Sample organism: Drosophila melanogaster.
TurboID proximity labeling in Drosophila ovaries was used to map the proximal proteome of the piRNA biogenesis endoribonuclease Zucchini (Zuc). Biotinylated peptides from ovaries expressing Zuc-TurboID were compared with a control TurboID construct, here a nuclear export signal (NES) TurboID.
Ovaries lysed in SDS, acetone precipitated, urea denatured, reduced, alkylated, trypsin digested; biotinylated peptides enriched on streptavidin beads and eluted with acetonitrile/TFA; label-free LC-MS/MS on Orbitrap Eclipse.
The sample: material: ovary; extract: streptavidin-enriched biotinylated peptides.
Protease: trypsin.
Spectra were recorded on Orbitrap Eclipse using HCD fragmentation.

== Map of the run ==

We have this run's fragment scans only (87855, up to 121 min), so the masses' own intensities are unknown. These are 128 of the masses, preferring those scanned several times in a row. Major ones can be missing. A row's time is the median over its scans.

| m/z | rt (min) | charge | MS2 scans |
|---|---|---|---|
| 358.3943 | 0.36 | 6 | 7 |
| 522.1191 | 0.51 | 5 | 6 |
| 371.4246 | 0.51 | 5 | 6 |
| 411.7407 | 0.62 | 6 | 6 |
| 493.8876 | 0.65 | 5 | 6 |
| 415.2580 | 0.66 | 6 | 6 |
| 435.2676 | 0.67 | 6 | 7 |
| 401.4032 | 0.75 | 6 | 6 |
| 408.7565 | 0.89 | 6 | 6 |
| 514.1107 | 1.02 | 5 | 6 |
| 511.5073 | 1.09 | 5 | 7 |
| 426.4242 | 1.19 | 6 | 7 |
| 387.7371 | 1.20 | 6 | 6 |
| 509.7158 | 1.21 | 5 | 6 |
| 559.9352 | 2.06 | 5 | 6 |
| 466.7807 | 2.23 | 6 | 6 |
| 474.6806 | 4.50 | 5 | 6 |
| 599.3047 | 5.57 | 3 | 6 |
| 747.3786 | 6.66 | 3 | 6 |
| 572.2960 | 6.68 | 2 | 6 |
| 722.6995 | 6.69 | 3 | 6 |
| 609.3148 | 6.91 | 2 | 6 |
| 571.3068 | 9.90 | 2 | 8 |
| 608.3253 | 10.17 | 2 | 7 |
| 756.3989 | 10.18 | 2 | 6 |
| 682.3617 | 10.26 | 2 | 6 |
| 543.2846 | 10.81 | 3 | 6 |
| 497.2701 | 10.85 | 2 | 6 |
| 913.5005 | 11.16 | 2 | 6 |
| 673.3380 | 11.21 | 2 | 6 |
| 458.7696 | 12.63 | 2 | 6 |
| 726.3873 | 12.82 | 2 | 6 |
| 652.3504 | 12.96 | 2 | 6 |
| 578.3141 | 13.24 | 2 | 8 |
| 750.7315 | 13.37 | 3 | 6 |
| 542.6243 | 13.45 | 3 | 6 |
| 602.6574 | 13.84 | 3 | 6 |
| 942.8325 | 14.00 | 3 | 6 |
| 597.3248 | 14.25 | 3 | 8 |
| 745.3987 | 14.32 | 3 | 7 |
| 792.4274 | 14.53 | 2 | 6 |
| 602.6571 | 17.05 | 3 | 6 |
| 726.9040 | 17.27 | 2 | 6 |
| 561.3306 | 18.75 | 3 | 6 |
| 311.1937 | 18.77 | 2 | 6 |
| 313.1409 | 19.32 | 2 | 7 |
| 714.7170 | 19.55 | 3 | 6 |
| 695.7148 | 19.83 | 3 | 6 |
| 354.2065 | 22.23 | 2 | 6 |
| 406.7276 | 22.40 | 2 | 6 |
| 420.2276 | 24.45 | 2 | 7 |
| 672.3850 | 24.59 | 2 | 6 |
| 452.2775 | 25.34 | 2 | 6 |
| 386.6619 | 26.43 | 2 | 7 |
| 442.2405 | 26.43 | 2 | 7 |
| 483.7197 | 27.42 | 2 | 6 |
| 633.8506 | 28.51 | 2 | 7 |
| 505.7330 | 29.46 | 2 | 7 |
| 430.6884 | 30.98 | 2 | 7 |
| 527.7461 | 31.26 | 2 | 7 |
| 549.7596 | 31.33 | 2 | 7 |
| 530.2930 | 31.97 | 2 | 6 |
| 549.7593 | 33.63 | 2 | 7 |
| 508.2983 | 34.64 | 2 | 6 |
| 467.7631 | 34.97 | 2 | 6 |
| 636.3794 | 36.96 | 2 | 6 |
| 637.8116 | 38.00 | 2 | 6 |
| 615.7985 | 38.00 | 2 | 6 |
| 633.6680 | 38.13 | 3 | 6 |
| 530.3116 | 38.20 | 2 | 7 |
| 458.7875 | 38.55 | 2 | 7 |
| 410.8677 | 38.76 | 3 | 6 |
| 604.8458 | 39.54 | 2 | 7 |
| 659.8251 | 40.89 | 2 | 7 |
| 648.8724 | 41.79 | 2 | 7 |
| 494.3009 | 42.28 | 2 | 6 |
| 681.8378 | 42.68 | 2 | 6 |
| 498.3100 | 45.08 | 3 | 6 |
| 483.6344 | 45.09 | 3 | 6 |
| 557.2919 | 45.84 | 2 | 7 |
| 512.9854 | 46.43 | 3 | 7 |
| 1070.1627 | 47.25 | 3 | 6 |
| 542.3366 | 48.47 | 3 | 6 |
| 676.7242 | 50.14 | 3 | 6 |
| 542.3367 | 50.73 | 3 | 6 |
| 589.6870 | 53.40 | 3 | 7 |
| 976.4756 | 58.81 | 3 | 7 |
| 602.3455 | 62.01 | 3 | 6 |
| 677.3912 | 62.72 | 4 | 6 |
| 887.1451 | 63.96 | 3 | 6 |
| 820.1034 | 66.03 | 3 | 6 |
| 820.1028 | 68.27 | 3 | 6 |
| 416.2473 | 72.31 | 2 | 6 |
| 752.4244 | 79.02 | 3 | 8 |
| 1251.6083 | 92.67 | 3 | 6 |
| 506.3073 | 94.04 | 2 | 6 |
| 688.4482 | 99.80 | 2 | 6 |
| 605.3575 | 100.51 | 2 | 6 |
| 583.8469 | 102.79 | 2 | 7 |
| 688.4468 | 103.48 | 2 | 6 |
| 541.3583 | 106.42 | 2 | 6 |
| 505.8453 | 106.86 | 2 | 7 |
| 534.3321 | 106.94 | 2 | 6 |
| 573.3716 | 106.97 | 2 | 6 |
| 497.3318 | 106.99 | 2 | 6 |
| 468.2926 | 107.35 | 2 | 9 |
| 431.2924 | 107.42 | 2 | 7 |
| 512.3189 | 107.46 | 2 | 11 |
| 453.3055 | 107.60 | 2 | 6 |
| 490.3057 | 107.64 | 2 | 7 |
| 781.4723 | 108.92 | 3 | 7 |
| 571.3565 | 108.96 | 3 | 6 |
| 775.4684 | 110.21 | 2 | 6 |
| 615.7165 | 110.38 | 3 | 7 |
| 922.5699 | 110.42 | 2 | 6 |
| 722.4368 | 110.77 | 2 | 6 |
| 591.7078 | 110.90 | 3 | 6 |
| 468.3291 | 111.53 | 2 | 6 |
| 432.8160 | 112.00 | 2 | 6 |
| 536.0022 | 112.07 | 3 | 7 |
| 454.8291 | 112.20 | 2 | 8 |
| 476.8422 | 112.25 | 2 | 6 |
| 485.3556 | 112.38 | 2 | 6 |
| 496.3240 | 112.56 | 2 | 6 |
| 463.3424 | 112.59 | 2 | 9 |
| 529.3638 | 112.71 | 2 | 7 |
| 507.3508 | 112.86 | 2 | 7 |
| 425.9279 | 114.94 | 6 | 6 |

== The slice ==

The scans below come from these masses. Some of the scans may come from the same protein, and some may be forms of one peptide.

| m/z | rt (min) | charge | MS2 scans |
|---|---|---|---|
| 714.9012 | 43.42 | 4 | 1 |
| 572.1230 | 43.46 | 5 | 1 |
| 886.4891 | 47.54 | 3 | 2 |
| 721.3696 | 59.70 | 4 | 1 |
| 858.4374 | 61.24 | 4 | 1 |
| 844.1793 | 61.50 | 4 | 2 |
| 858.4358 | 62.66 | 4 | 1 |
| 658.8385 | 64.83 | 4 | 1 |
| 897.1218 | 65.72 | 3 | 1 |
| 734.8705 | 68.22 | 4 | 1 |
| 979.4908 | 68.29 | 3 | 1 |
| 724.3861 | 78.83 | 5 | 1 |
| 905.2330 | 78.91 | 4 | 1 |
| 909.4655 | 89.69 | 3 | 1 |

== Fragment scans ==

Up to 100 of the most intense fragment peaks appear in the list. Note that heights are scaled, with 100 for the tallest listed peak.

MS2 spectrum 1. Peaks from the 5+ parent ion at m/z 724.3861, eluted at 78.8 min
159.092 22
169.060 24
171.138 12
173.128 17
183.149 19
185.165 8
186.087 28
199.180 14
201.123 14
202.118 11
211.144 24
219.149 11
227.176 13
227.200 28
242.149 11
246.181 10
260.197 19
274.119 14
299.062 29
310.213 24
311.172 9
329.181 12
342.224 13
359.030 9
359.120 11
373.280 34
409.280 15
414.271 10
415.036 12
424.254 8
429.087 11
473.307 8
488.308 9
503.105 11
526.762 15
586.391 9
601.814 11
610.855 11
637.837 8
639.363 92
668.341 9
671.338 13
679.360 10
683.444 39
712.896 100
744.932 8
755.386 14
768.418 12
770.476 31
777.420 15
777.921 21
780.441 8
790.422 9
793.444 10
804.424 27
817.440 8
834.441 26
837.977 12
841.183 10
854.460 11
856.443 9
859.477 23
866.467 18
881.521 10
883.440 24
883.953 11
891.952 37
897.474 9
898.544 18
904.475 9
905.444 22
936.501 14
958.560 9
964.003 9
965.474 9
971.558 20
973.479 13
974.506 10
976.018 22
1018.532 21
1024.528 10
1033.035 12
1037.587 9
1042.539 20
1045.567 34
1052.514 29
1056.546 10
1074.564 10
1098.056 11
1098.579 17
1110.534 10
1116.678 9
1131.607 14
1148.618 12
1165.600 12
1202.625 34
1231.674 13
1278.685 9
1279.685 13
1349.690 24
Putative peptide: AGISLNDKFVKLISWYDNEFGYSNRVIDLIK (prob. 99%)
Fragment ions:
m/z 260.20: y2 +IK
m/z 373.28: y3 +L
m/z 488.31: y4 +D
m/z 610.86: y10^2+
m/z 639.36: y11^2+ +G
m/z 712.90: y12^2+ +F
m/z 777.42: y13^2+ +E
m/z 834.44: y14^2+ +N
m/z 891.95: y15^2+ +D
m/z 973.48: y16^2+ +Y
m/z 242.15: b3 +AGI
m/z 329.18: b4 +S
m/z 671.34: b7 +LND
m/z 1045.57: b10 +KFV
m/z 976.02: b17^2+
m/z 1033.04: b18^2+ +N
m/z 883.44: b23^3+
m/z 342.22: y6-NH3^2+
m/z 768.42: y13-H2O^2+
m/z 311.17: b4-H2O
m/z 424.25: b5-H2O
m/z 1024.53: b18-NH3^2+
m/z 359.12: internal-DNE
m/z 159.09: Imm-W
m/z 777.92: y13^2+ 13C

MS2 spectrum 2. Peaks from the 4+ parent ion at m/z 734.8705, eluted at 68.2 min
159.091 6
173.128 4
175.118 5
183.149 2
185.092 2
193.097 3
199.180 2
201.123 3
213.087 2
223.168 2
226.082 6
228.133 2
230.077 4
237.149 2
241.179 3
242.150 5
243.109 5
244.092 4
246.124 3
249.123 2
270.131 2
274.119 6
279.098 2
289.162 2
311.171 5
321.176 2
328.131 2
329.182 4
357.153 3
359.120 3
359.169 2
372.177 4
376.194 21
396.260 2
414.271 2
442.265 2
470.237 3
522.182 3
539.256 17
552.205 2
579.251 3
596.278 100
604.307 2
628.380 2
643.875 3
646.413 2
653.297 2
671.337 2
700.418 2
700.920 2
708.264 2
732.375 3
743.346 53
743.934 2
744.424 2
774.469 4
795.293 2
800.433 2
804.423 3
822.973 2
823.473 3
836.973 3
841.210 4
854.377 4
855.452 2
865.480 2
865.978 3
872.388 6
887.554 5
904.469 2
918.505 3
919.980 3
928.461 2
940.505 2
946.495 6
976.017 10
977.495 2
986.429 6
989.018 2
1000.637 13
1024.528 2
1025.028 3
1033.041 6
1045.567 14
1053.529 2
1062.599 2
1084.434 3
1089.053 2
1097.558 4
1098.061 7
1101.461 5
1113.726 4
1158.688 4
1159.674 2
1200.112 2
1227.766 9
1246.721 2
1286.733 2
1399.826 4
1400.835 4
Against scan 1, the neutral mass is about 681.44 Da lighter. The peaks in common include that scan's b3, b4, b7, b10, b17^2+ and b18^2+. Shifted by that mass, divided by the ion's charge: scan 1's y10^2+ to 270.13 (y4^2+ here), y12^2+ to 372.18 (y6^2+ here).
Putative peptide: AGISLNDKFVKLISWYDNEFGYSNR (prob. 99%)
Fragment ions:
m/z 175.12: y1 +R
m/z 289.16: y2 +N
m/z 376.19: y3 +S
m/z 539.26: y4 +Y
m/z 270.13: y4^2+
m/z 596.28: y5 +G
m/z 743.35: y6 +F
m/z 372.18: y6^2+
m/z 872.39: y7 +E
m/z 986.43: y8 +N
m/z 1101.46: y9 +D
m/z 242.15: b3 +AGI
m/z 329.18: b4 +S
m/z 442.27: b5 +L
m/z 671.34: b7 +ND
m/z 946.50: b9 +KF
m/z 1045.57: b10 +V
m/z 1286.73: b12 +KL
m/z 643.88: b12^2+
m/z 1399.83: b13 +I
m/z 700.42: b13^2+
m/z 743.93: b14^2+ +S
m/z 836.97: b15^2+ +W
m/z 918.51: b16^2+ +Y
m/z 976.02: b17^2+ +D
m/z 1033.04: b18^2+ +N
m/z 1097.56: b19^2+ +E
m/z 359.17: y3-NH3
m/z 579.25: y5-NH3
m/z 854.38: y7-H2O
m/z 1084.43: y9-NH3
m/z 311.17: b4-H2O
m/z 1024.53: b18-NH3^2+
m/z 1089.05: b19-NH3^2+
m/z 414.27: a5
m/z 173.13: internal-IS-CO
m/z 201.12: internal-IS
m/z 226.08: internal-NE-H2O
m/z 228.13: internal-LN
m/z 230.08: internal-ND
m/z 244.09: internal-NE
m/z 246.12: internal-SW-CO
m/z 274.12: internal-SW
m/z 279.10: internal-YD
m/z 359.12: internal-DNE
m/z 522.18: internal-YDNE
m/z 552.21: internal-SWYD
m/z 159.09: Imm-W
m/z 700.92: b13^2+ 13C
m/z 1025.03: b18-NH3^2+ 13C
m/z 1098.06: b19^2+ 13C
m/z 1400.84: b13 13C

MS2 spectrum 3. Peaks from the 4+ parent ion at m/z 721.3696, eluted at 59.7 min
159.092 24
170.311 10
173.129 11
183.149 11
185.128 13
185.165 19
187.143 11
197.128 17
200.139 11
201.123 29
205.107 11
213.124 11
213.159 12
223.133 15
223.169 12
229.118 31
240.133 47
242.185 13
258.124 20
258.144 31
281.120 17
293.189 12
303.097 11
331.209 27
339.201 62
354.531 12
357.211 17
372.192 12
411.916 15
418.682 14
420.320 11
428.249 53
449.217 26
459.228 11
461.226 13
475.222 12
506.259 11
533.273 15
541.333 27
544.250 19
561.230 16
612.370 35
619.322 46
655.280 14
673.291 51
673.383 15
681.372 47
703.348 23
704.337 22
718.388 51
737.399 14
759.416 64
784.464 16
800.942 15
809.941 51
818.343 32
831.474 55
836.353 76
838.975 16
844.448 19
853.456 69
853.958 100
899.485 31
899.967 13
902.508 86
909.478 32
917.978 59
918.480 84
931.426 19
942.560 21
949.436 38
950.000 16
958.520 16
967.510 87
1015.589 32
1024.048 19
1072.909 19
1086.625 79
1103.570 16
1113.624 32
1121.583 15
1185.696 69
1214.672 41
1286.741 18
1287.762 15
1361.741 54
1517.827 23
Putative peptide: WASAGAEYIVESTGVFTTIDKASTHLK (prob. 98%)
Fragment ions:
m/z 784.46: y7
m/z 899.49: y8 +D
m/z 1113.62: y10 +TI
m/z 1214.67: y11 +T
m/z 1361.74: y12 +F
m/z 681.37: y12^2+
m/z 1517.83: y14 +GV
m/z 759.42: y14^2+
m/z 809.94: y15^2+ +T
m/z 853.46: y16^2+ +S
m/z 917.98: y17^2+ +E
m/z 967.51: y18^2+ +V
m/z 1024.05: y19^2+ +I
m/z 737.40: y20^3+ +Y
m/z 258.12: b2 +WA
m/z 544.25: b6
m/z 673.29: b7 +E
m/z 836.35: b8 +Y
m/z 949.44: b9 +I
m/z 242.19: y2-H2O
m/z 800.94: y15-H2O^2+
m/z 844.45: y16-H2O^2+
m/z 655.28: b7-H2O
m/z 818.34: b8-H2O
m/z 931.43: b9-H2O
m/z 240.13: internal-TGV-H2O
m/z 258.14: internal-TGV
m/z 357.21: internal-IDK
m/z 428.25: internal-IDKA
m/z 159.09: Imm-W
m/z 853.96: y16^2+ 13C
m/z 918.48: y17^2+ 13C

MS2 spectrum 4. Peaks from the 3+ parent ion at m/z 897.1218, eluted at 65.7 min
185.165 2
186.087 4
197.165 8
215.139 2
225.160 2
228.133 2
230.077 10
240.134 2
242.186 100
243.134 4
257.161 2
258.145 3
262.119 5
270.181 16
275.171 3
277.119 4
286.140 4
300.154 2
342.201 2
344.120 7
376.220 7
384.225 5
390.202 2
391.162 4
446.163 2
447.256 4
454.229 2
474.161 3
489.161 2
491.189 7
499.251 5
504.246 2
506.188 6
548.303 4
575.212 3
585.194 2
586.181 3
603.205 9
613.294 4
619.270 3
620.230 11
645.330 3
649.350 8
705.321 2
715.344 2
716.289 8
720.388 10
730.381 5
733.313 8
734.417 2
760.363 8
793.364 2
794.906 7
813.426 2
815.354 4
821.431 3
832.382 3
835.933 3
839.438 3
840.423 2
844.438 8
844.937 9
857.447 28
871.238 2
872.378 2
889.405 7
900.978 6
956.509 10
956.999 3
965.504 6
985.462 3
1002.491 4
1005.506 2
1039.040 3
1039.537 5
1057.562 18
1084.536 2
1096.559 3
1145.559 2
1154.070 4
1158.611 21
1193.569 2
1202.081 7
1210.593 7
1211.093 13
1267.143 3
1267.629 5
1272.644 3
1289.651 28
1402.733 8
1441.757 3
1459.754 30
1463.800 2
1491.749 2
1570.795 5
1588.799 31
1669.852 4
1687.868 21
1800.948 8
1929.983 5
Putative peptide: (+57.02)-VINDNFEIVEGLMTTVHATTATQK (prob. 80%)
Fragment ions:
m/z 275.17: y2 +QK
m/z 376.22: y3 +T
m/z 447.26: y4 +A
m/z 548.30: y5 +T
m/z 649.35: y6 +T
m/z 720.39: y7 +A
m/z 857.45: y8 +H
m/z 956.51: y9 +V
m/z 1057.56: y10 +T
m/z 1158.61: y11 +T
m/z 1289.65: y12 +M
m/z 645.33: y12^2+
m/z 1402.73: y13 +L
m/z 1459.75: y14 +G
m/z 730.38: y14^2+
m/z 1588.80: y15 +E
m/z 794.91: y15^2+
m/z 1687.87: y16 +V
m/z 844.44: y16^2+
m/z 1800.95: y17 +I
m/z 900.98: y17^2+
m/z 1929.98: y18 +E
m/z 965.50: y18^2+
m/z 1039.04: y19^2+ +F
m/z 1210.59: y22^2+ +NDN
m/z 1267.14: y23^2+ +I
m/z 270.18: b2 +(+57.02)-VI
m/z 384.23: b3 +N
m/z 499.25: b4 +D
m/z 613.29: b5 +N
m/z 760.36: b6 +F
m/z 889.41: b7 +E
m/z 1002.49: b8 +I
m/z 257.16: y2-H2O
m/z 258.15: y2-NH3
m/z 839.44: y8-H2O
m/z 840.42: y8-NH3
m/z 1441.76: y14-H2O
m/z 1570.80: y15-H2O
m/z 1669.85: y16-H2O
m/z 1202.08: y22-NH3^2+
m/z 872.38: b7-NH3
m/z 985.46: b8-NH3
m/z 1084.54: b9-NH3
m/z 242.19: a2
m/z 215.14: internal-EI-CO
m/z 228.13: internal-IN
m/z 230.08: internal-ND
m/z 243.13: internal-EI
m/z 262.12: internal-NF
m/z 277.12: internal-FE
m/z 286.14: internal-VEG
m/z 300.15: internal-EGL
m/z 342.20: internal-EIV
m/z 344.12: internal-NDN
m/z 390.20: internal-FEI
m/z 391.16: internal-NFE
m/z 491.19: internal-NDNF
m/z 504.25: internal-NFEI
m/z 506.19: internal-DNFE
m/z 844.94: y16^2+ 13C
m/z 1039.54: y19^2+ 13C
m/z 1211.09: y22^2+ 13C

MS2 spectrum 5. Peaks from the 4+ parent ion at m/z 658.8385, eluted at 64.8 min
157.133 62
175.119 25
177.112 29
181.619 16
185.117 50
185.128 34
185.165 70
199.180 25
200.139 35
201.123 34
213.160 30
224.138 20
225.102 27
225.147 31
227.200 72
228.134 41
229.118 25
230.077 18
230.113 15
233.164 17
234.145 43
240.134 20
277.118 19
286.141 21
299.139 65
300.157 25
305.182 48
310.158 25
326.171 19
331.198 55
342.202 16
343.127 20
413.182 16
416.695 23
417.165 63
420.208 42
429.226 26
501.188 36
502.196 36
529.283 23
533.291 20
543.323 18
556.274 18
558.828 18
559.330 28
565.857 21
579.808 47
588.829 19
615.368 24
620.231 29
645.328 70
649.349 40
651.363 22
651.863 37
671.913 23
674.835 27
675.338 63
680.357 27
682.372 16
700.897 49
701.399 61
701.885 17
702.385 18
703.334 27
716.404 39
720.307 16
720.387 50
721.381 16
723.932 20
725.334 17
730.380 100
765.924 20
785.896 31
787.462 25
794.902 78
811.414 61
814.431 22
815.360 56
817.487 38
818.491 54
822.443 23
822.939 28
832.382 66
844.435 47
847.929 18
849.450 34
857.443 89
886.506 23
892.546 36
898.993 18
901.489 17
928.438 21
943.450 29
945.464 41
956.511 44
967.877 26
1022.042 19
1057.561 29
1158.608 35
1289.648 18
Putative peptide: VINDNFEIVEGLMTTVHATTATQK (prob. 99%)
Fragment ions:
m/z 649.35: y6
m/z 720.39: y7 +A
m/z 857.44: y8 +H
m/z 429.23: y8^2+
m/z 956.51: y9 +V
m/z 1057.56: y10 +T
m/z 529.28: y10^2+
m/z 1158.61: y11 +T
m/z 579.81: y11^2+
m/z 1289.65: y12 +M
m/z 645.33: y12^2+
m/z 730.38: y14^2+ +GL
m/z 794.90: y15^2+ +E
m/z 844.44: y16^2+ +V
m/z 213.16: b2 +VI
m/z 556.27: b5 +NDN
m/z 703.33: b6 +F
m/z 832.38: b7 +E
m/z 945.46: b8 +I
m/z 721.38: y14-H2O^2+
m/z 785.90: y15-H2O^2+
m/z 815.36: b7-NH3
m/z 928.44: b8-NH3
m/z 185.17: a2
m/z 286.14: internal-VEG
m/z 300.16: internal-EGL
m/z 342.20: internal-EIV
Looks chimeric with: AILSRLYGKNILMVANEVGRLPPTFLDASK (5+), giving b2 185.13, y2 234.15, y3 305.18, y4 420.21, y5 533.29, y6 680.36, b7 817.49

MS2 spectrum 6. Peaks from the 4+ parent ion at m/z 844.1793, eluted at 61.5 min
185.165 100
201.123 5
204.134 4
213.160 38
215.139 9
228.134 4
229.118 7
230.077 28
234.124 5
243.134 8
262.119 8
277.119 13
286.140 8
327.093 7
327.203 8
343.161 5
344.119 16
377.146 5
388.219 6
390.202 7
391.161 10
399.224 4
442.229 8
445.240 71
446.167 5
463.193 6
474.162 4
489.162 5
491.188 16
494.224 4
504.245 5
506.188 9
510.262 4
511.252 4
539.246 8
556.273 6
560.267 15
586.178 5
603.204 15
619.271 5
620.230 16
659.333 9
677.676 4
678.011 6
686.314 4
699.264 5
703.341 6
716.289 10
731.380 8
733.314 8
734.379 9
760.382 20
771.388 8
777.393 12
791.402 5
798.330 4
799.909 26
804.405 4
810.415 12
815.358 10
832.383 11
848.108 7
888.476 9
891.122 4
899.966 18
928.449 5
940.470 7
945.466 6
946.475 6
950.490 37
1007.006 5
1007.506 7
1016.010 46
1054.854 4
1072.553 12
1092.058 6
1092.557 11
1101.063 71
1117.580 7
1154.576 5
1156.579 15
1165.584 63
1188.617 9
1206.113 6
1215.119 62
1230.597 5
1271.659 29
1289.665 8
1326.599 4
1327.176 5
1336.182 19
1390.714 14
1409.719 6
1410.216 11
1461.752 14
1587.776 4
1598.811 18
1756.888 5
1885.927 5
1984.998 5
Relative to scan 5, this peptide measures about 741.36 Da heavier. The peaks in common include scan 5's b2, b5, b6, b7 and b8. Moved by the same mass, divided by the ion's charge: scan 5's y6 to 1390.71 (y14 here), y7 to 1461.75 (y15 here), y8 to 1598.81 (y16 here), y8^2+ to 799.91 (y16^2+ here), y10^2+ to 899.97 (y18^2+ here).
Putative peptide: VINDNFEIVEGLMTTVHATTATQKTVDGPSGK (prob. 99%)
Fragment ions:
m/z 204.13: y2 +GK
m/z 388.22: y4 +PS
m/z 445.24: y5 +G
m/z 560.27: y6 +D
m/z 659.33: y7 +V
m/z 760.38: y8 +T
m/z 888.48: y9 +K
m/z 1117.58: y11 +TQ
m/z 1188.62: y12 +A
m/z 1289.67: y13 +T
m/z 1390.71: y14 +T
m/z 1461.75: y15 +A
m/z 731.38: y15^2+
m/z 1598.81: y16 +H
m/z 799.91: y16^2+
m/z 899.97: y18^2+ +TV
m/z 950.49: y19^2+ +T
m/z 1016.01: y20^2+ +M
m/z 677.68: y20^3+
m/z 1072.55: y21^2+ +L
m/z 1101.06: y22^2+ +G
m/z 734.38: y22^3+
m/z 1165.58: y23^2+ +E
m/z 777.39: y23^3+
m/z 1215.12: y24^2+ +V
m/z 810.42: y24^3+
m/z 1271.66: y25^2+ +I
m/z 848.11: y25^3+
m/z 1336.18: y26^2+ +E
m/z 891.12: y26^3+
m/z 1409.72: y27^2+ +F
m/z 213.16: b2 +VI
m/z 327.20: b3 +N
m/z 442.23: b4 +D
m/z 556.27: b5 +N
m/z 703.34: b6 +F
m/z 832.38: b7 +E
m/z 945.47: b8 +I
m/z 1230.60: b11 +VEG
m/z 791.40: y16-NH3^2+
m/z 1007.01: y20-H2O^2+
m/z 1007.51: y20-NH3^2+
m/z 1092.06: y22-H2O^2+
m/z 1092.56: y22-NH3^2+
m/z 1156.58: y23-H2O^2+
m/z 1206.11: y24-H2O^2+
m/z 1327.18: y26-H2O^2+
m/z 539.25: b5-NH3
m/z 686.31: b6-NH3
m/z 815.36: b7-NH3
m/z 185.17: a2
m/z 201.12: internal-TV
m/z 215.14: internal-EI-CO
m/z 228.13: internal-IN
m/z 229.12: internal-VE
m/z 230.08: internal-ND
m/z 234.12: internal-NF-CO
m/z 243.13: internal-EI
m/z 262.12: internal-NF
m/z 277.12: internal-FE
m/z 286.14: internal-VEG
m/z 343.16: internal-IND
m/z 344.12: internal-NDN
m/z 377.15: internal-DNF
m/z 390.20: internal-FEI
m/z 391.16: internal-NFE
m/z 399.22: internal-IVEG
m/z 491.19: internal-NDNF
m/z 504.25: internal-NFEI
m/z 506.19: internal-DNFE
m/z 678.01: y20^3+ 13C
m/z 946.48: b8 13C
m/z 1410.22: y27^2+ 13C

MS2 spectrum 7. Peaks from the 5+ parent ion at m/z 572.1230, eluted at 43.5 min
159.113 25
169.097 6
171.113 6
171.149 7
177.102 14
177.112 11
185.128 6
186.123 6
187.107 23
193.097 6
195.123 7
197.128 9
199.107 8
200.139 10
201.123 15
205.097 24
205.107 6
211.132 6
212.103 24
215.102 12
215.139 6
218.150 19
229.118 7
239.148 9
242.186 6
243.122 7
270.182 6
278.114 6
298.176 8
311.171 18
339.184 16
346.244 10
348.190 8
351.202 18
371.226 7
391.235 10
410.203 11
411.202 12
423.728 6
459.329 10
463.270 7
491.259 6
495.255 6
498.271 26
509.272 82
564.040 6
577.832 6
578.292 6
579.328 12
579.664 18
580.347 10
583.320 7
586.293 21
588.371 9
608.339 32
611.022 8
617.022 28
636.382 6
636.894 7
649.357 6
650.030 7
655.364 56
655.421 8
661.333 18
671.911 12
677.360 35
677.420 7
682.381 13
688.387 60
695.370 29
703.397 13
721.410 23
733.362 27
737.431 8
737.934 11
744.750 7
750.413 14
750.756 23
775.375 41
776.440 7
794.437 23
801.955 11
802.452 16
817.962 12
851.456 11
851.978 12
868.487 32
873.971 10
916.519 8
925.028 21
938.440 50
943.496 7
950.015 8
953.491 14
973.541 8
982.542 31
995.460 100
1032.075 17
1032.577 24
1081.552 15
Putative peptide: VPTPNVSVVDLTVRLGKGASYDEIKAK (prob. 99%)
Fragment ions:
m/z 218.15: y2 +AK
m/z 346.24: y3 +K
m/z 459.33: y4 +I
m/z 588.37: y5 +E
m/z 703.40: y6 +D
m/z 953.49: y8 +SY
m/z 1081.55: y10 +GA
m/z 817.96: y15^2+
m/z 868.49: y16^2+ +T
m/z 579.33: y16^3+
m/z 925.03: y17^2+ +L
m/z 617.02: y17^3+
m/z 982.54: y18^2+ +D
m/z 655.36: y18^3+
m/z 1032.08: y19^2+ +V
m/z 688.39: y19^3+
m/z 721.41: y20^3+ +V
m/z 750.41: y21^3+ +S
m/z 197.13: b2 +VP
m/z 298.18: b3 +T
m/z 509.27: b5 +PN
m/z 608.34: b6 +V
m/z 695.37: b7 +S
m/z 794.44: b8 +V
m/z 200.14: y2-H2O
m/z 201.12: y2-NH3
m/z 916.52: y17-NH3^2+
m/z 973.54: y18-H2O^2+
m/z 491.26: b5-H2O
m/z 677.36: b7-H2O
m/z 270.18: a3
m/z 580.35: a6
m/z 159.11: internal-VS-CO
m/z 169.10: internal-VS-H2O
m/z 171.11: internal-LG
m/z 186.12: internal-GK
m/z 187.11: internal-VS
m/z 199.11: internal-PT
m/z 212.10: internal-PN
m/z 215.10: internal-VD
m/z 215.14: internal-LT
m/z 229.12: internal-DL
m/z 242.19: internal-IK
m/z 311.17: internal-PNV
m/z 371.23: internal-EIK
m/z 410.20: internal-PTPN
m/z 579.66: y16^3+ 13C
m/z 1032.58: y19^2+ 13C

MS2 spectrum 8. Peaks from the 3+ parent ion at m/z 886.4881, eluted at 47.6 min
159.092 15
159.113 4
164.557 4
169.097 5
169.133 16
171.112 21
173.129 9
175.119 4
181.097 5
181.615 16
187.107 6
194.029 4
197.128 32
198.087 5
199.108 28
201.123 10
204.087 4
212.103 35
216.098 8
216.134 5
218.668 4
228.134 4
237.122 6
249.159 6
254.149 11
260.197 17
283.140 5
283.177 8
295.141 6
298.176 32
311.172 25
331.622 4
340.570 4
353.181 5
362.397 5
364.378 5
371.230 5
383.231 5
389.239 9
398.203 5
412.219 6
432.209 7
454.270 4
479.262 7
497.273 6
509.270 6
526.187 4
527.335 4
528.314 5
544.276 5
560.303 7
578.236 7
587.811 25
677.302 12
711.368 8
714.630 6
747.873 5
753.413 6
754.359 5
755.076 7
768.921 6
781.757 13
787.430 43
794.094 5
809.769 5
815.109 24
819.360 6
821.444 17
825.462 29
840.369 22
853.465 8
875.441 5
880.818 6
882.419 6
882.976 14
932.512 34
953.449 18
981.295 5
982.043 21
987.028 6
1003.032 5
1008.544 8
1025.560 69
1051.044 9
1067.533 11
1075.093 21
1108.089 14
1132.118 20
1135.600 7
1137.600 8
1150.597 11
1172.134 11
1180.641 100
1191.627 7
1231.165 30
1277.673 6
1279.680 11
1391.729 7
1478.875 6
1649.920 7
Against scan 7, this peptide measures about 199.14 Da lighter. The peaks in common include scan 7's b2, b3 and b5. Shifted by that mass, divided by the ion's charge: scan 7's y4 to 260.20 (y2 here), y5 to 389.24 (y3 here), y8 to 754.36 (y6 here), y10 to 882.42 (y8 here), y16^2+ to 768.92 (y14^2+ here).
Putative peptide: VPTPNVSVVDLTVRLGKGASYDEIK (prob. 99%)
Fragment ions:
m/z 260.20: y2 +IK
m/z 389.24: y3 +E
m/z 754.36: y6 +SYD
m/z 882.42: y8 +GA
m/z 1067.53: y10 +GK
m/z 768.92: y14^2+
m/z 1649.92: y15 +L
m/z 825.46: y15^2+
m/z 882.98: y16^2+ +D
m/z 932.51: y17^2+ +V
m/z 982.04: y18^2+ +V
m/z 1025.56: y19^2+ +S
m/z 1075.09: y20^2+ +V
m/z 1132.12: y21^2+ +N
m/z 787.43: y22^3+ +P
m/z 1231.17: y23^2+ +T
m/z 1279.68: y24^2+ +P
m/z 853.47: y24^3+
m/z 197.13: b2 +VP
m/z 298.18: b3 +T
m/z 509.27: b5 +PN
m/z 371.23: y3-H2O
m/z 1172.13: y22-NH3^2+
m/z 169.13: a2
m/z 880.82: p-NH3^3+
m/z 159.11: internal-VS-CO
m/z 169.10: internal-VS-H2O
m/z 171.11: internal-LG
m/z 181.10: internal-PT-H2O
m/z 187.11: internal-VS
m/z 198.09: internal-GAS-H2O
m/z 199.11: internal-PT
m/z 212.10: internal-PN
m/z 216.10: internal-GAS
m/z 311.17: internal-PNV
m/z 398.20: internal-PNVS
m/z 412.22: internal-TPNV
m/z 497.27: internal-PNVSV
Looks chimeric with: TVISQALSKYSNSDVIIYVGC(+57.02)GER (3+), giving y1 175.12, b2 201.12, y5 578.24, y6 677.30, y7 840.37, y8 953.45

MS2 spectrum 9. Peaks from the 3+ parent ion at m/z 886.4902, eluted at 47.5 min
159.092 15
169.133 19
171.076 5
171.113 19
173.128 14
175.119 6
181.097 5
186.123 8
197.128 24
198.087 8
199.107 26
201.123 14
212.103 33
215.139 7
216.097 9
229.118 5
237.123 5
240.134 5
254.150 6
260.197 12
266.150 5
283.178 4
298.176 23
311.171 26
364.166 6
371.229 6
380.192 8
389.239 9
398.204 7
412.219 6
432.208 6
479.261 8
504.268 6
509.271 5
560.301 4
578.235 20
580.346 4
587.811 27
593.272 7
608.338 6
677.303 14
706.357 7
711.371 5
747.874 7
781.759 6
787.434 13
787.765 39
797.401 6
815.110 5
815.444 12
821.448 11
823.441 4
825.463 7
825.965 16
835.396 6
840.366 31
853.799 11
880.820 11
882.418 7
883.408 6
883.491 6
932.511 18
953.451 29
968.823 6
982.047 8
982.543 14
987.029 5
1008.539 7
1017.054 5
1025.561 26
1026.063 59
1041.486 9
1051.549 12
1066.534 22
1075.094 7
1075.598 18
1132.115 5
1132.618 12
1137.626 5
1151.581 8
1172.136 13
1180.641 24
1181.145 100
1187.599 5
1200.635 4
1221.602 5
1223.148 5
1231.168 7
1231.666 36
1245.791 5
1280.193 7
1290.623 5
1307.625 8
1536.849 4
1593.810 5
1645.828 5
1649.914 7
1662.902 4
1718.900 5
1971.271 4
Same precursor as scan 8 and at about the same time. Recurring here: that scan's y15^2+, y17^2+, y18^2+, y19^2+, y20^2+, y21^2+, y22^3+ and y23^2+.
Putative peptide: VPTPNVSVVDLTVRLGKGASYDEIK (prob. 99%)
Fragment ions:
m/z 260.20: y2 +IK
m/z 389.24: y3 +E
m/z 504.27: y4 +D
m/z 882.42: y8
m/z 1536.85: y14
m/z 1649.91: y15 +L
m/z 825.46: y15^2+
m/z 932.51: y17^2+ +VD
m/z 982.05: y18^2+ +V
m/z 1025.56: y19^2+ +S
m/z 1075.09: y20^2+ +V
m/z 1132.12: y21^2+ +N
m/z 787.43: y22^3+ +P
m/z 1231.17: y23^2+ +T
m/z 197.13: b2 +VP
m/z 298.18: b3 +T
m/z 509.27: b5 +PN
m/z 608.34: b6 +V
m/z 1008.54: b10
m/z 371.23: y3-H2O
m/z 1017.05: y19-NH3^2+
m/z 1172.14: y22-NH3^2+
m/z 169.13: a2
m/z 580.35: a6
m/z 880.82: p-NH3^3+
m/z 198.09: internal-GAS-H2O
m/z 216.10: internal-GAS
m/z 311.17: internal-PNV
m/z 398.20: internal-PNVS
m/z 412.22: internal-TPNV
m/z 982.54: y18^2+ 13C
m/z 1026.06: y19^2+ 13C
m/z 1075.60: y20^2+ 13C
m/z 1132.62: y21^2+ 13C
Looks chimeric with: TVISQALSKYSNSDVIIYVGC(+57.02)GER (3+), giving y1 175.12, b2 201.12, y5 578.24, y6 677.30, y7 840.37, y8 953.45, y9 1066.53, b15 1593.81

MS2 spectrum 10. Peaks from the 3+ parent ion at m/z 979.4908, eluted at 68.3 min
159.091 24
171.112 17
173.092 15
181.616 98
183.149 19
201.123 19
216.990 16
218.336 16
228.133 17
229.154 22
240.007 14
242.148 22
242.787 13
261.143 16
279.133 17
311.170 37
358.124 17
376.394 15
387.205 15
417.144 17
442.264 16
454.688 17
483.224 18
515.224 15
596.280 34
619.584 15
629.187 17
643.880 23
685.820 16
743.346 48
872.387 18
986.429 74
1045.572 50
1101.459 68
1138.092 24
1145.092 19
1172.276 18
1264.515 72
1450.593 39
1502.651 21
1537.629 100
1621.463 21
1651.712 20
The same neutral mass as scan 2, at another charge and at about the same time. Shared peaks include scan 2's b5, b10, b12^2+, y5, y6, y7, y8 and y9.
Putative peptide: AGISLNDKFVKLISWYDNEFGYSNR (prob. 99%)
Fragment ions:
m/z 596.28: y5
m/z 743.35: y6 +F
m/z 872.39: y7 +E
m/z 986.43: y8 +N
m/z 1101.46: y9 +D
m/z 1264.52: y10 +Y
m/z 1450.59: y11 +W
m/z 1537.63: y12 +S
m/z 242.15: b3 +AGI
m/z 442.26: b5 +SL
m/z 1045.57: b10
m/z 643.88: b12^2+ +KL
m/z 311.17: b4-H2O
m/z 171.11: internal-GI
m/z 201.12: internal-IS
m/z 228.13: internal-LN
m/z 159.09: Imm-W

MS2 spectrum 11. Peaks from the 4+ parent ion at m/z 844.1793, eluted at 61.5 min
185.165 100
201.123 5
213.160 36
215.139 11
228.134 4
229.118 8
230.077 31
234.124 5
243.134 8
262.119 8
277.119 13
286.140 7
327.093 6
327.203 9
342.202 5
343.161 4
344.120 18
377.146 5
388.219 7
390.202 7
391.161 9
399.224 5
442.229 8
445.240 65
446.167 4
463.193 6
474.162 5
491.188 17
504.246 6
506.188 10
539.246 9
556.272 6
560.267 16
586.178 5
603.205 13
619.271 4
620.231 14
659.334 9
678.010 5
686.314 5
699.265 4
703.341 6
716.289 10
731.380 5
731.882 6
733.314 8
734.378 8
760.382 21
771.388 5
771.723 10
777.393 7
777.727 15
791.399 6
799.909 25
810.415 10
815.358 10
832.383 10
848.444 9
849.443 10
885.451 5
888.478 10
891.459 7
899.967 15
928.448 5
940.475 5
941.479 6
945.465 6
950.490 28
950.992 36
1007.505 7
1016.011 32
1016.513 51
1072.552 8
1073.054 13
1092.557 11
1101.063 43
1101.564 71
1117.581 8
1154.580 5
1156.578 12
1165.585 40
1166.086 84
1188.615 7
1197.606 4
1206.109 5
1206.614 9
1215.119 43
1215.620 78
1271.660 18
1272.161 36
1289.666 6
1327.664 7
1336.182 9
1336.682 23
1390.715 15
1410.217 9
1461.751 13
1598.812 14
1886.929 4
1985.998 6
Same precursor as scan 6 and at about the same time. Shared peaks include scan 6's y22^2+, y22^3+, y23^2+, y23^3+, y24^2+, y24^3+, y25^2+ and y26^2+.
Putative peptide: VINDNFEIVEGLMTTVHATTATQKTVDGPSGK (prob. 99%)
Fragment ions:
m/z 388.22: y4
m/z 445.24: y5 +G
m/z 560.27: y6 +D
m/z 659.33: y7 +V
m/z 760.38: y8 +T
m/z 888.48: y9 +K
m/z 1117.58: y11 +TQ
m/z 1188.62: y12 +A
m/z 1289.67: y13 +T
m/z 1390.72: y14 +T
m/z 1461.75: y15 +A
m/z 731.38: y15^2+
m/z 1598.81: y16 +H
m/z 799.91: y16^2+
m/z 849.44: y17^2+ +V
m/z 899.97: y18^2+ +T
m/z 950.49: y19^2+ +T
m/z 1016.01: y20^2+ +M
m/z 1072.55: y21^2+ +L
m/z 1101.06: y22^2+ +G
m/z 734.38: y22^3+
m/z 1165.59: y23^2+ +E
m/z 777.39: y23^3+
m/z 1215.12: y24^2+ +V
m/z 810.42: y24^3+
m/z 1271.66: y25^2+ +I
m/z 1336.18: y26^2+ +E
m/z 213.16: b2 +VI
m/z 327.20: b3 +N
m/z 442.23: b4 +D
m/z 556.27: b5 +N
m/z 703.34: b6 +F
m/z 832.38: b7 +E
m/z 945.47: b8 +I
m/z 791.40: y16-NH3^2+
m/z 891.46: y18-NH3^2+
m/z 941.48: y19-H2O^2+
m/z 1007.51: y20-NH3^2+
m/z 1092.56: y22-NH3^2+
m/z 1156.58: y23-H2O^2+
m/z 1206.11: y24-H2O^2+
m/z 1206.61: y24-NH3^2+
m/z 1327.66: y26-NH3^2+
m/z 539.25: b5-NH3
m/z 686.31: b6-NH3
m/z 815.36: b7-NH3
m/z 928.45: b8-NH3
m/z 185.17: a2
m/z 201.12: internal-TV
m/z 215.14: internal-EI-CO
m/z 228.13: internal-IN
m/z 229.12: internal-VE
m/z 230.08: internal-ND
m/z 234.12: internal-NF-CO
m/z 243.13: internal-EI
m/z 262.12: internal-NF
m/z 277.12: internal-FE
m/z 286.14: internal-VEG
m/z 342.20: internal-EIV
m/z 343.16: internal-IND
m/z 344.12: internal-NDN
m/z 377.15: internal-DNF
m/z 390.20: internal-FEI
m/z 391.16: internal-NFE
m/z 399.22: internal-IVEG
m/z 491.19: internal-NDNF
m/z 504.25: internal-NFEI
m/z 506.19: internal-DNFE
m/z 731.88: y15^2+ 13C
m/z 777.73: y23^3+ 13C
m/z 950.99: y19^2+ 13C
m/z 1016.51: y20^2+ 13C
m/z 1073.05: y21^2+ 13C
m/z 1101.56: y22^2+ 13C
m/z 1166.09: y23^2+ 13C
m/z 1215.62: y24^2+ 13C
m/z 1272.16: y25^2+ 13C
m/z 1336.68: y26^2+ 13C

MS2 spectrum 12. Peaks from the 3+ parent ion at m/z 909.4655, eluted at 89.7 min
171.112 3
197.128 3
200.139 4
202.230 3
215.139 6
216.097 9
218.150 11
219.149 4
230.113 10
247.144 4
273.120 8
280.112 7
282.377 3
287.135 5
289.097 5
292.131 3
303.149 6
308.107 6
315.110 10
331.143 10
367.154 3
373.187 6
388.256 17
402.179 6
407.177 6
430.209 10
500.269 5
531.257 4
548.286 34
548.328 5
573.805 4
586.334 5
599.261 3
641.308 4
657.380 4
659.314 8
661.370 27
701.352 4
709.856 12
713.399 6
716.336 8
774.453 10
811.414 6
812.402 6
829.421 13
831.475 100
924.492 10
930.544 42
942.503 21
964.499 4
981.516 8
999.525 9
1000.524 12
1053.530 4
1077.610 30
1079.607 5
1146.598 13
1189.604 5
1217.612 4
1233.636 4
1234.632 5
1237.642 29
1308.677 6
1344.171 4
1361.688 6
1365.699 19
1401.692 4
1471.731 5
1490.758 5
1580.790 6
Putative peptide: TQGPFQGLLGFSQGAC(+57.02)FVGLIC(+57.02)GLAK (prob. 99%)
Fragment ions:
m/z 218.15: y2 +AK
m/z 388.26: y4 +GL
m/z 548.29: y5 +C(+57.02)
m/z 661.37: y6 +I
m/z 774.45: y7 +L
m/z 831.48: y8 +G
m/z 930.54: y9 +V
m/z 1077.61: y10 +F
m/z 1237.64: y11 +C(+57.02)
m/z 1308.68: y12 +A
m/z 1365.70: y13 +G
m/z 1580.79: y15 +SQ
m/z 230.11: b2 +TQ
m/z 287.14: b3 +G
m/z 531.26: b5 +PF
m/z 659.31: b6 +Q
m/z 716.34: b7 +G
m/z 829.42: b8 +L
m/z 942.50: b9 +L
m/z 999.53: b10 +G
m/z 1146.60: b11 +F
m/z 1233.64: b12 +S
m/z 1361.69: b13 +Q
m/z 200.14: y2-H2O
m/z 641.31: b6-H2O
m/z 811.41: b8-H2O
m/z 924.49: b9-H2O
m/z 981.52: b10-H2O
m/z 1471.73: b15-H2O
m/z 171.11: internal-GL
m/z 216.10: internal-SQ
m/z 219.15: internal-FV-CO
m/z 247.14: internal-FV
m/z 273.12: internal-SQG
m/z 280.11: internal-C(+57.02)F-CO
m/z 289.10: internal-GAC(+57.02)
m/z 292.13: internal-GFS
m/z 308.11: internal-C(+57.02)F
m/z 331.14: internal-IC(+57.02)G
m/z 373.19: internal-PFQ
m/z 402.18: internal-C(+57.02)GLA
m/z 407.18: internal-C(+57.02)FV
m/z 430.21: internal-QGPF
m/z 1234.63: b12 13C

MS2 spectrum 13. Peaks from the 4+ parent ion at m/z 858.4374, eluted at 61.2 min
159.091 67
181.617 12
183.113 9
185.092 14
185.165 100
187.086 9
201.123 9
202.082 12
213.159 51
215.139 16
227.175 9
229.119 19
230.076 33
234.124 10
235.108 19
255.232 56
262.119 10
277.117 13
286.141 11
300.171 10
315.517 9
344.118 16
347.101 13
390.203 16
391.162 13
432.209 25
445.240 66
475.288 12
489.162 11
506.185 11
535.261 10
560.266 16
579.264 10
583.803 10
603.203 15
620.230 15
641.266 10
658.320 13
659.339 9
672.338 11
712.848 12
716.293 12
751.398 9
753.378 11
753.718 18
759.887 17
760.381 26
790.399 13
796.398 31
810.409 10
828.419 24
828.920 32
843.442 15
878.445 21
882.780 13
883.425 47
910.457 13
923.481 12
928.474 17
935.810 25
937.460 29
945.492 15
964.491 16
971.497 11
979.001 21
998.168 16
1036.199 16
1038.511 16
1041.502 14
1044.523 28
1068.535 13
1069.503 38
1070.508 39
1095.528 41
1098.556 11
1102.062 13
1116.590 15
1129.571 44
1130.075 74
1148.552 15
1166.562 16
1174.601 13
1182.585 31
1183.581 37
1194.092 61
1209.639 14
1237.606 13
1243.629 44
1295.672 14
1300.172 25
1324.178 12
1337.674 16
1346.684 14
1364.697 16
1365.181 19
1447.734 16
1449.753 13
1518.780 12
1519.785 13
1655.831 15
Compared with scan 6, the neutral mass is about 57.03 Da heavier. Recurring here: scan 6's b2, y5, y6, y7 and y8. Moved by the same mass: that scan's y9 to 945.49, y11 to 1174.60, y13 to 1346.68, y14 to 1447.73, y15 to 1518.78.
Putative peptide: VINDNFEIVEGLMTTVHATTATQK(+57.02)TVDGPSGK (prob. 90%)
Fragment ions:
m/z 445.24: y5
m/z 560.27: y6 +D
m/z 659.34: y7 +V
m/z 760.38: y8 +T
m/z 945.49: y9 +K(+57.02)
m/z 1174.60: y11 +TQ
m/z 1346.68: y13 +TA
m/z 1447.73: y14 +T
m/z 1518.78: y15 +A
m/z 759.89: y15^2+
m/z 1655.83: y16 +H
m/z 828.42: y16^2+
m/z 928.47: y18^2+ +TV
m/z 979.00: y19^2+ +T
m/z 1129.57: y22^2+ +GLM
m/z 753.38: y22^3+
m/z 1194.09: y23^2+ +E
m/z 796.40: y23^3+
m/z 1300.17: y25^2+ +IV
m/z 1364.70: y26^2+ +E
m/z 213.16: b2 +VI
m/z 1044.52: b9
m/z 1095.53: b31^3+
m/z 185.17: a2
m/z 286.14: internal-VEG
m/z 344.12: internal-NDN
m/z 390.20: internal-FEI
m/z 391.16: internal-NFE
m/z 506.19: internal-DNFE
m/z 753.72: y22^3+ 13C
m/z 828.92: y16^2+ 13C
m/z 1130.08: y22^2+ 13C
m/z 1519.79: y15 13C

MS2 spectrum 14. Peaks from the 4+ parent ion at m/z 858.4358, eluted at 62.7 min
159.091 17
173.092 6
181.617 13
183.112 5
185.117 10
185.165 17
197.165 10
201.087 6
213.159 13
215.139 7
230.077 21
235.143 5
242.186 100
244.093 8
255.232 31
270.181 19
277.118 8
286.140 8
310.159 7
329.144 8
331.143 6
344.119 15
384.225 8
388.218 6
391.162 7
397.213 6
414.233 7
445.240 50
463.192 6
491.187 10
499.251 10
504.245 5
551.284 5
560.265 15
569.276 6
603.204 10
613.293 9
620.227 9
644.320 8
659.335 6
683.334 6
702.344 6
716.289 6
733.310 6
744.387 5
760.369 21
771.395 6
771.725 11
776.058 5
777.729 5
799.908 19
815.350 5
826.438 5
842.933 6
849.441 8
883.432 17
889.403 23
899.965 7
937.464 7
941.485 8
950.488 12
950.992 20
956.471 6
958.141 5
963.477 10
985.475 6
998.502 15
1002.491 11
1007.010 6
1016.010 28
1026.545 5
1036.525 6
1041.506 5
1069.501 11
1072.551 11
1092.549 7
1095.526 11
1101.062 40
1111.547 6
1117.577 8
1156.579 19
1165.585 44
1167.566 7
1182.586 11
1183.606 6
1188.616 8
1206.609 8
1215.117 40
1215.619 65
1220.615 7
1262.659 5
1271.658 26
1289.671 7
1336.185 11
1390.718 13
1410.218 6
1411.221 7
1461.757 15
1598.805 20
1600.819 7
Putative peptide: (+57.02)-VINDNFEIVEGLMTTVHATTATQKTVDGPSGK (prob. 35%)
Fragment ions:
m/z 388.22: y4
m/z 445.24: y5 +G
m/z 560.27: y6 +D
m/z 659.34: y7 +V
m/z 1117.58: y11
m/z 1188.62: y12 +A
m/z 1289.67: y13 +T
m/z 1390.72: y14 +T
m/z 1461.76: y15 +A
m/z 1598.81: y16 +H
m/z 799.91: y16^2+
m/z 849.44: y17^2+ +V
m/z 899.97: y18^2+ +T
m/z 950.49: y19^2+ +T
m/z 1016.01: y20^2+ +M
m/z 1072.55: y21^2+ +L
m/z 1101.06: y22^2+ +G
m/z 1165.59: y23^2+ +E
m/z 1215.12: y24^2+ +V
m/z 1271.66: y25^2+ +I
m/z 270.18: b2 +(+57.02)-VI
m/z 384.23: b3 +N
m/z 499.25: b4 +D
m/z 613.29: b5 +N
m/z 760.37: b6 +F
m/z 889.40: b7 +E
m/z 1002.49: b8 +I
m/z 985.48: b17^2+
m/z 941.49: y19-H2O^2+
m/z 1007.01: y20-H2O^2+
m/z 1092.55: y22-NH3^2+
m/z 1156.58: y23-H2O^2+
m/z 1206.61: y24-NH3^2+
m/z 1262.66: y25-H2O^2+
m/z 242.19: a2
m/z 173.09: internal-AT
m/z 185.17: internal-IV-CO
m/z 213.16: internal-IV
m/z 230.08: internal-ND
m/z 277.12: internal-FE
m/z 286.14: internal-VEG
m/z 344.12: internal-NDN
m/z 391.16: internal-NFE
m/z 491.19: internal-NDNF
m/z 504.25: internal-NFEI
m/z 950.99: y19^2+ 13C
m/z 1215.62: y24^2+ 13C

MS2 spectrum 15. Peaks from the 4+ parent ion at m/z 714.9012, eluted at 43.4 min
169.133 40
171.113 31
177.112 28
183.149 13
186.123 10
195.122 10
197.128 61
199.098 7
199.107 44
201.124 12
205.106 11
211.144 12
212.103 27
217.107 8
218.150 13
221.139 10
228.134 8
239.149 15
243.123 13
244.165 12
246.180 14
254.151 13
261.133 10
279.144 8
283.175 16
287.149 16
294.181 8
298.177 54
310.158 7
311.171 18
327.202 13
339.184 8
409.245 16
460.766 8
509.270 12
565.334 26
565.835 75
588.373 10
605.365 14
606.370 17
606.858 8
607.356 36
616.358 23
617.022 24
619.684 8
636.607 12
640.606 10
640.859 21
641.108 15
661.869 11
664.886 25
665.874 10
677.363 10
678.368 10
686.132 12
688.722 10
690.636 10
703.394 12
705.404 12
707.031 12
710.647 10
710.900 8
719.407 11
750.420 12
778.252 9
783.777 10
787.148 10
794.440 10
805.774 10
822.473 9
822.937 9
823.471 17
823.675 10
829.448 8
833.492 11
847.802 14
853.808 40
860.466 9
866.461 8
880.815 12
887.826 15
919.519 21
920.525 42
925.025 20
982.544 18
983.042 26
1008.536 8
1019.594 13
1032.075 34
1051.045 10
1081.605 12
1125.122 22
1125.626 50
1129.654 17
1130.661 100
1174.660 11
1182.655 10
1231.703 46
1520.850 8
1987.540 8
The same neutral mass as scan 7, in a different charge state and at about the same time. Recurring here: scan 7's y2, y5, y6, y17^2+, y17^3+, y18^2+, y19^2+ and y21^3+.
Putative peptide: VPTPNVSVVDLTVRLGKGASYDEIKAK (prob. 99%)
Fragment ions:
m/z 218.15: y2 +AK
m/z 588.37: y5 +EIK
m/z 703.39: y6 +D
m/z 866.46: y7 +Y
m/z 925.03: y17^2+
m/z 617.02: y17^3+
m/z 982.54: y18^2+ +D
m/z 1032.08: y19^2+ +V
m/z 1081.61: y20^2+ +V
m/z 1125.12: y21^2+ +S
m/z 750.42: y21^3+
m/z 1174.66: y22^2+ +V
m/z 853.81: y24^3+ +PN
m/z 640.61: y24^4+
m/z 665.87: y25^4+ +T
m/z 197.13: b2 +VP
m/z 298.18: b3 +T
m/z 509.27: b5 +PN
m/z 794.44: b8 +VSV
m/z 1008.54: b10 +VD
m/z 201.12: y2-NH3
m/z 677.36: b7-H2O
m/z 169.13: a2
m/z 710.65: p-NH3^4+
m/z 311.17: internal-PNV
m/z 640.86: y24^4+ 13C
m/z 641.11: y24^4+ 13C2
m/z 710.90: p-NH3^4+ 13C
m/z 983.04: y18^2+ 13C
m/z 1125.63: y21^2+ 13C

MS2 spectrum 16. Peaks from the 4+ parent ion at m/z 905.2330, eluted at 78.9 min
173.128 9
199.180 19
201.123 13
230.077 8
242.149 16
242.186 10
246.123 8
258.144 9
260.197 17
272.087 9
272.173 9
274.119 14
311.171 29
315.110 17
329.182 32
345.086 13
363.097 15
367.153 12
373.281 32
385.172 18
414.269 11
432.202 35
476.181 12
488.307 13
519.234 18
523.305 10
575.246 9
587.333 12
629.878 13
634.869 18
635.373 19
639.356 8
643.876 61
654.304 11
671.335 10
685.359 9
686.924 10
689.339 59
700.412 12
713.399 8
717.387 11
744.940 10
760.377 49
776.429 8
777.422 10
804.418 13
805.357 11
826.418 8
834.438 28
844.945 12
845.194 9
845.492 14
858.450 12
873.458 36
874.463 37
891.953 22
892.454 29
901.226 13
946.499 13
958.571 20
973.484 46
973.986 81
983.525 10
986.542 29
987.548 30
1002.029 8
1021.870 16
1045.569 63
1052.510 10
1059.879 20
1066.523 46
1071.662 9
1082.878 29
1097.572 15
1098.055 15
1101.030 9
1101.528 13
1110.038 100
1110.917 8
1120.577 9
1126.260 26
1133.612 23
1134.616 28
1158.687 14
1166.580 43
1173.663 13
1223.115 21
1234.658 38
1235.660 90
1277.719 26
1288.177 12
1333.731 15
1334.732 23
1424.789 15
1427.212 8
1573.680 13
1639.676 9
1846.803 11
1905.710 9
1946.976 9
The same neutral mass as scan 1, at another charge and at about the same time. Recurring here: that scan's y2, y3, y4, y11^2+, y13^2+, y14^2+, y15^2+ and y16^2+.
Putative peptide: AGISLNDKFVKLISWYDNEFGYSNRVIDLIK (prob. 99%)
Fragment ions:
m/z 260.20: y2 +IK
m/z 373.28: y3 +L
m/z 488.31: y4 +D
m/z 1277.72: y11
m/z 639.36: y11^2+
m/z 1424.79: y12 +F
m/z 777.42: y13^2+ +E
m/z 834.44: y14^2+ +N
m/z 891.95: y15^2+ +D
m/z 973.48: y16^2+ +Y
m/z 1066.52: y17^2+ +W
m/z 1110.04: y18^2+ +S
m/z 1166.58: y19^2+ +I
m/z 1223.12: y20^2+ +L
m/z 858.45: y21^3+ +K
m/z 1126.26: y28^3+
m/z 844.95: y28^4+
m/z 242.15: b3 +AGI
m/z 329.18: b4 +S
m/z 671.34: b7 +LND
m/z 946.50: b9 +KF
m/z 1045.57: b10 +V
m/z 1173.66: b11 +K
m/z 587.33: b11^2+
m/z 643.88: b12^2+ +L
m/z 700.41: b13^2+ +I
m/z 1097.57: b19^2+
m/z 242.19: y2-H2O
m/z 1101.03: y18-H2O^2+
m/z 1101.53: y18-NH3^2+
m/z 311.17: b4-H2O
m/z 654.30: b7-NH3
m/z 634.87: b12-H2O^2+
m/z 258.14: internal-GIS
m/z 635.37: b12-H2O^2+ 13C
m/z 845.19: y28^4+ 13C
m/z 892.45: y15^2+ 13C
m/z 973.99: y16^2+ 13C

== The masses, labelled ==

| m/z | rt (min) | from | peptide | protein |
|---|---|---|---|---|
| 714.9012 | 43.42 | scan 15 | VPTPNVSVVDLTVRLGKGASYDEIKAK | Gapdh2 |
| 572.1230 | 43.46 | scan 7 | VPTPNVSVVDLTVRLGKGASYDEIKAK | Gapdh2 |
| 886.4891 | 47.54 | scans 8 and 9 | VPTPNVSVVDLTVRLGKGASYDEIK | Gapdh2 |
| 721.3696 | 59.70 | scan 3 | WASAGAEYIVESTGVFTTIDKASTHLK | Gapdh2 |
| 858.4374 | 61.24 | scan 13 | VINDNFEIVEGLMTTVHATTATQK(+57.02)TVDGPSGK | Gapdh2 (or a close relative) |
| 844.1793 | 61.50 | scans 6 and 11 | VINDNFEIVEGLMTTVHATTATQKTVDGPSGK | Gapdh2 (or a close relative) |
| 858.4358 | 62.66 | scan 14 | (+57.02)-VINDNFEIVEGLMTTVHATTATQKTVDGPSGK (only a guess) | Gapdh2 (or a close relative), if the peptide is right |
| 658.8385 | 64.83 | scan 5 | VINDNFEIVEGLMTTVHATTATQK | Gapdh2 (or a close relative) |
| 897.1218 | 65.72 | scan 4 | (+57.02)-VINDNFEIVEGLMTTVHATTATQK (uncertain) | Gapdh2 (or a close relative), if the peptide is right |
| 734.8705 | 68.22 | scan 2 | AGISLNDKFVKLISWYDNEFGYSNR | Gapdh2 (or a close relative) |
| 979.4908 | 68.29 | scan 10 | AGISLNDKFVKLISWYDNEFGYSNR | Gapdh2 (or a close relative) |
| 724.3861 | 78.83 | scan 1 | AGISLNDKFVKLISWYDNEFGYSNRVIDLIK | Gapdh2 (or a close relative) |
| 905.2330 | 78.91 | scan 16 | AGISLNDKFVKLISWYDNEFGYSNRVIDLIK | Gapdh2 (or a close relative) |
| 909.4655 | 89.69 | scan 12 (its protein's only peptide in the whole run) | TQGPFQGLLGFSQGAC(+57.02)FVGLIC(+57.02)GLAK | CG5412 (rests on one peptide) |

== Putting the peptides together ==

- Scans 1, 2, 3, 5, 6, 7, 8, 9, 10, 11, 13, 15 and 16: 7 peptides of Glyceraldehyde-3-phosphate dehydrogenase 2 (Gapdh2, P07487). These scans cover residues 84-110, 160-191, 232-258 and 296-326 of its 332 residues. 4 of the peptides could also come from a close relative. Scans 4 and 14 may belong here too.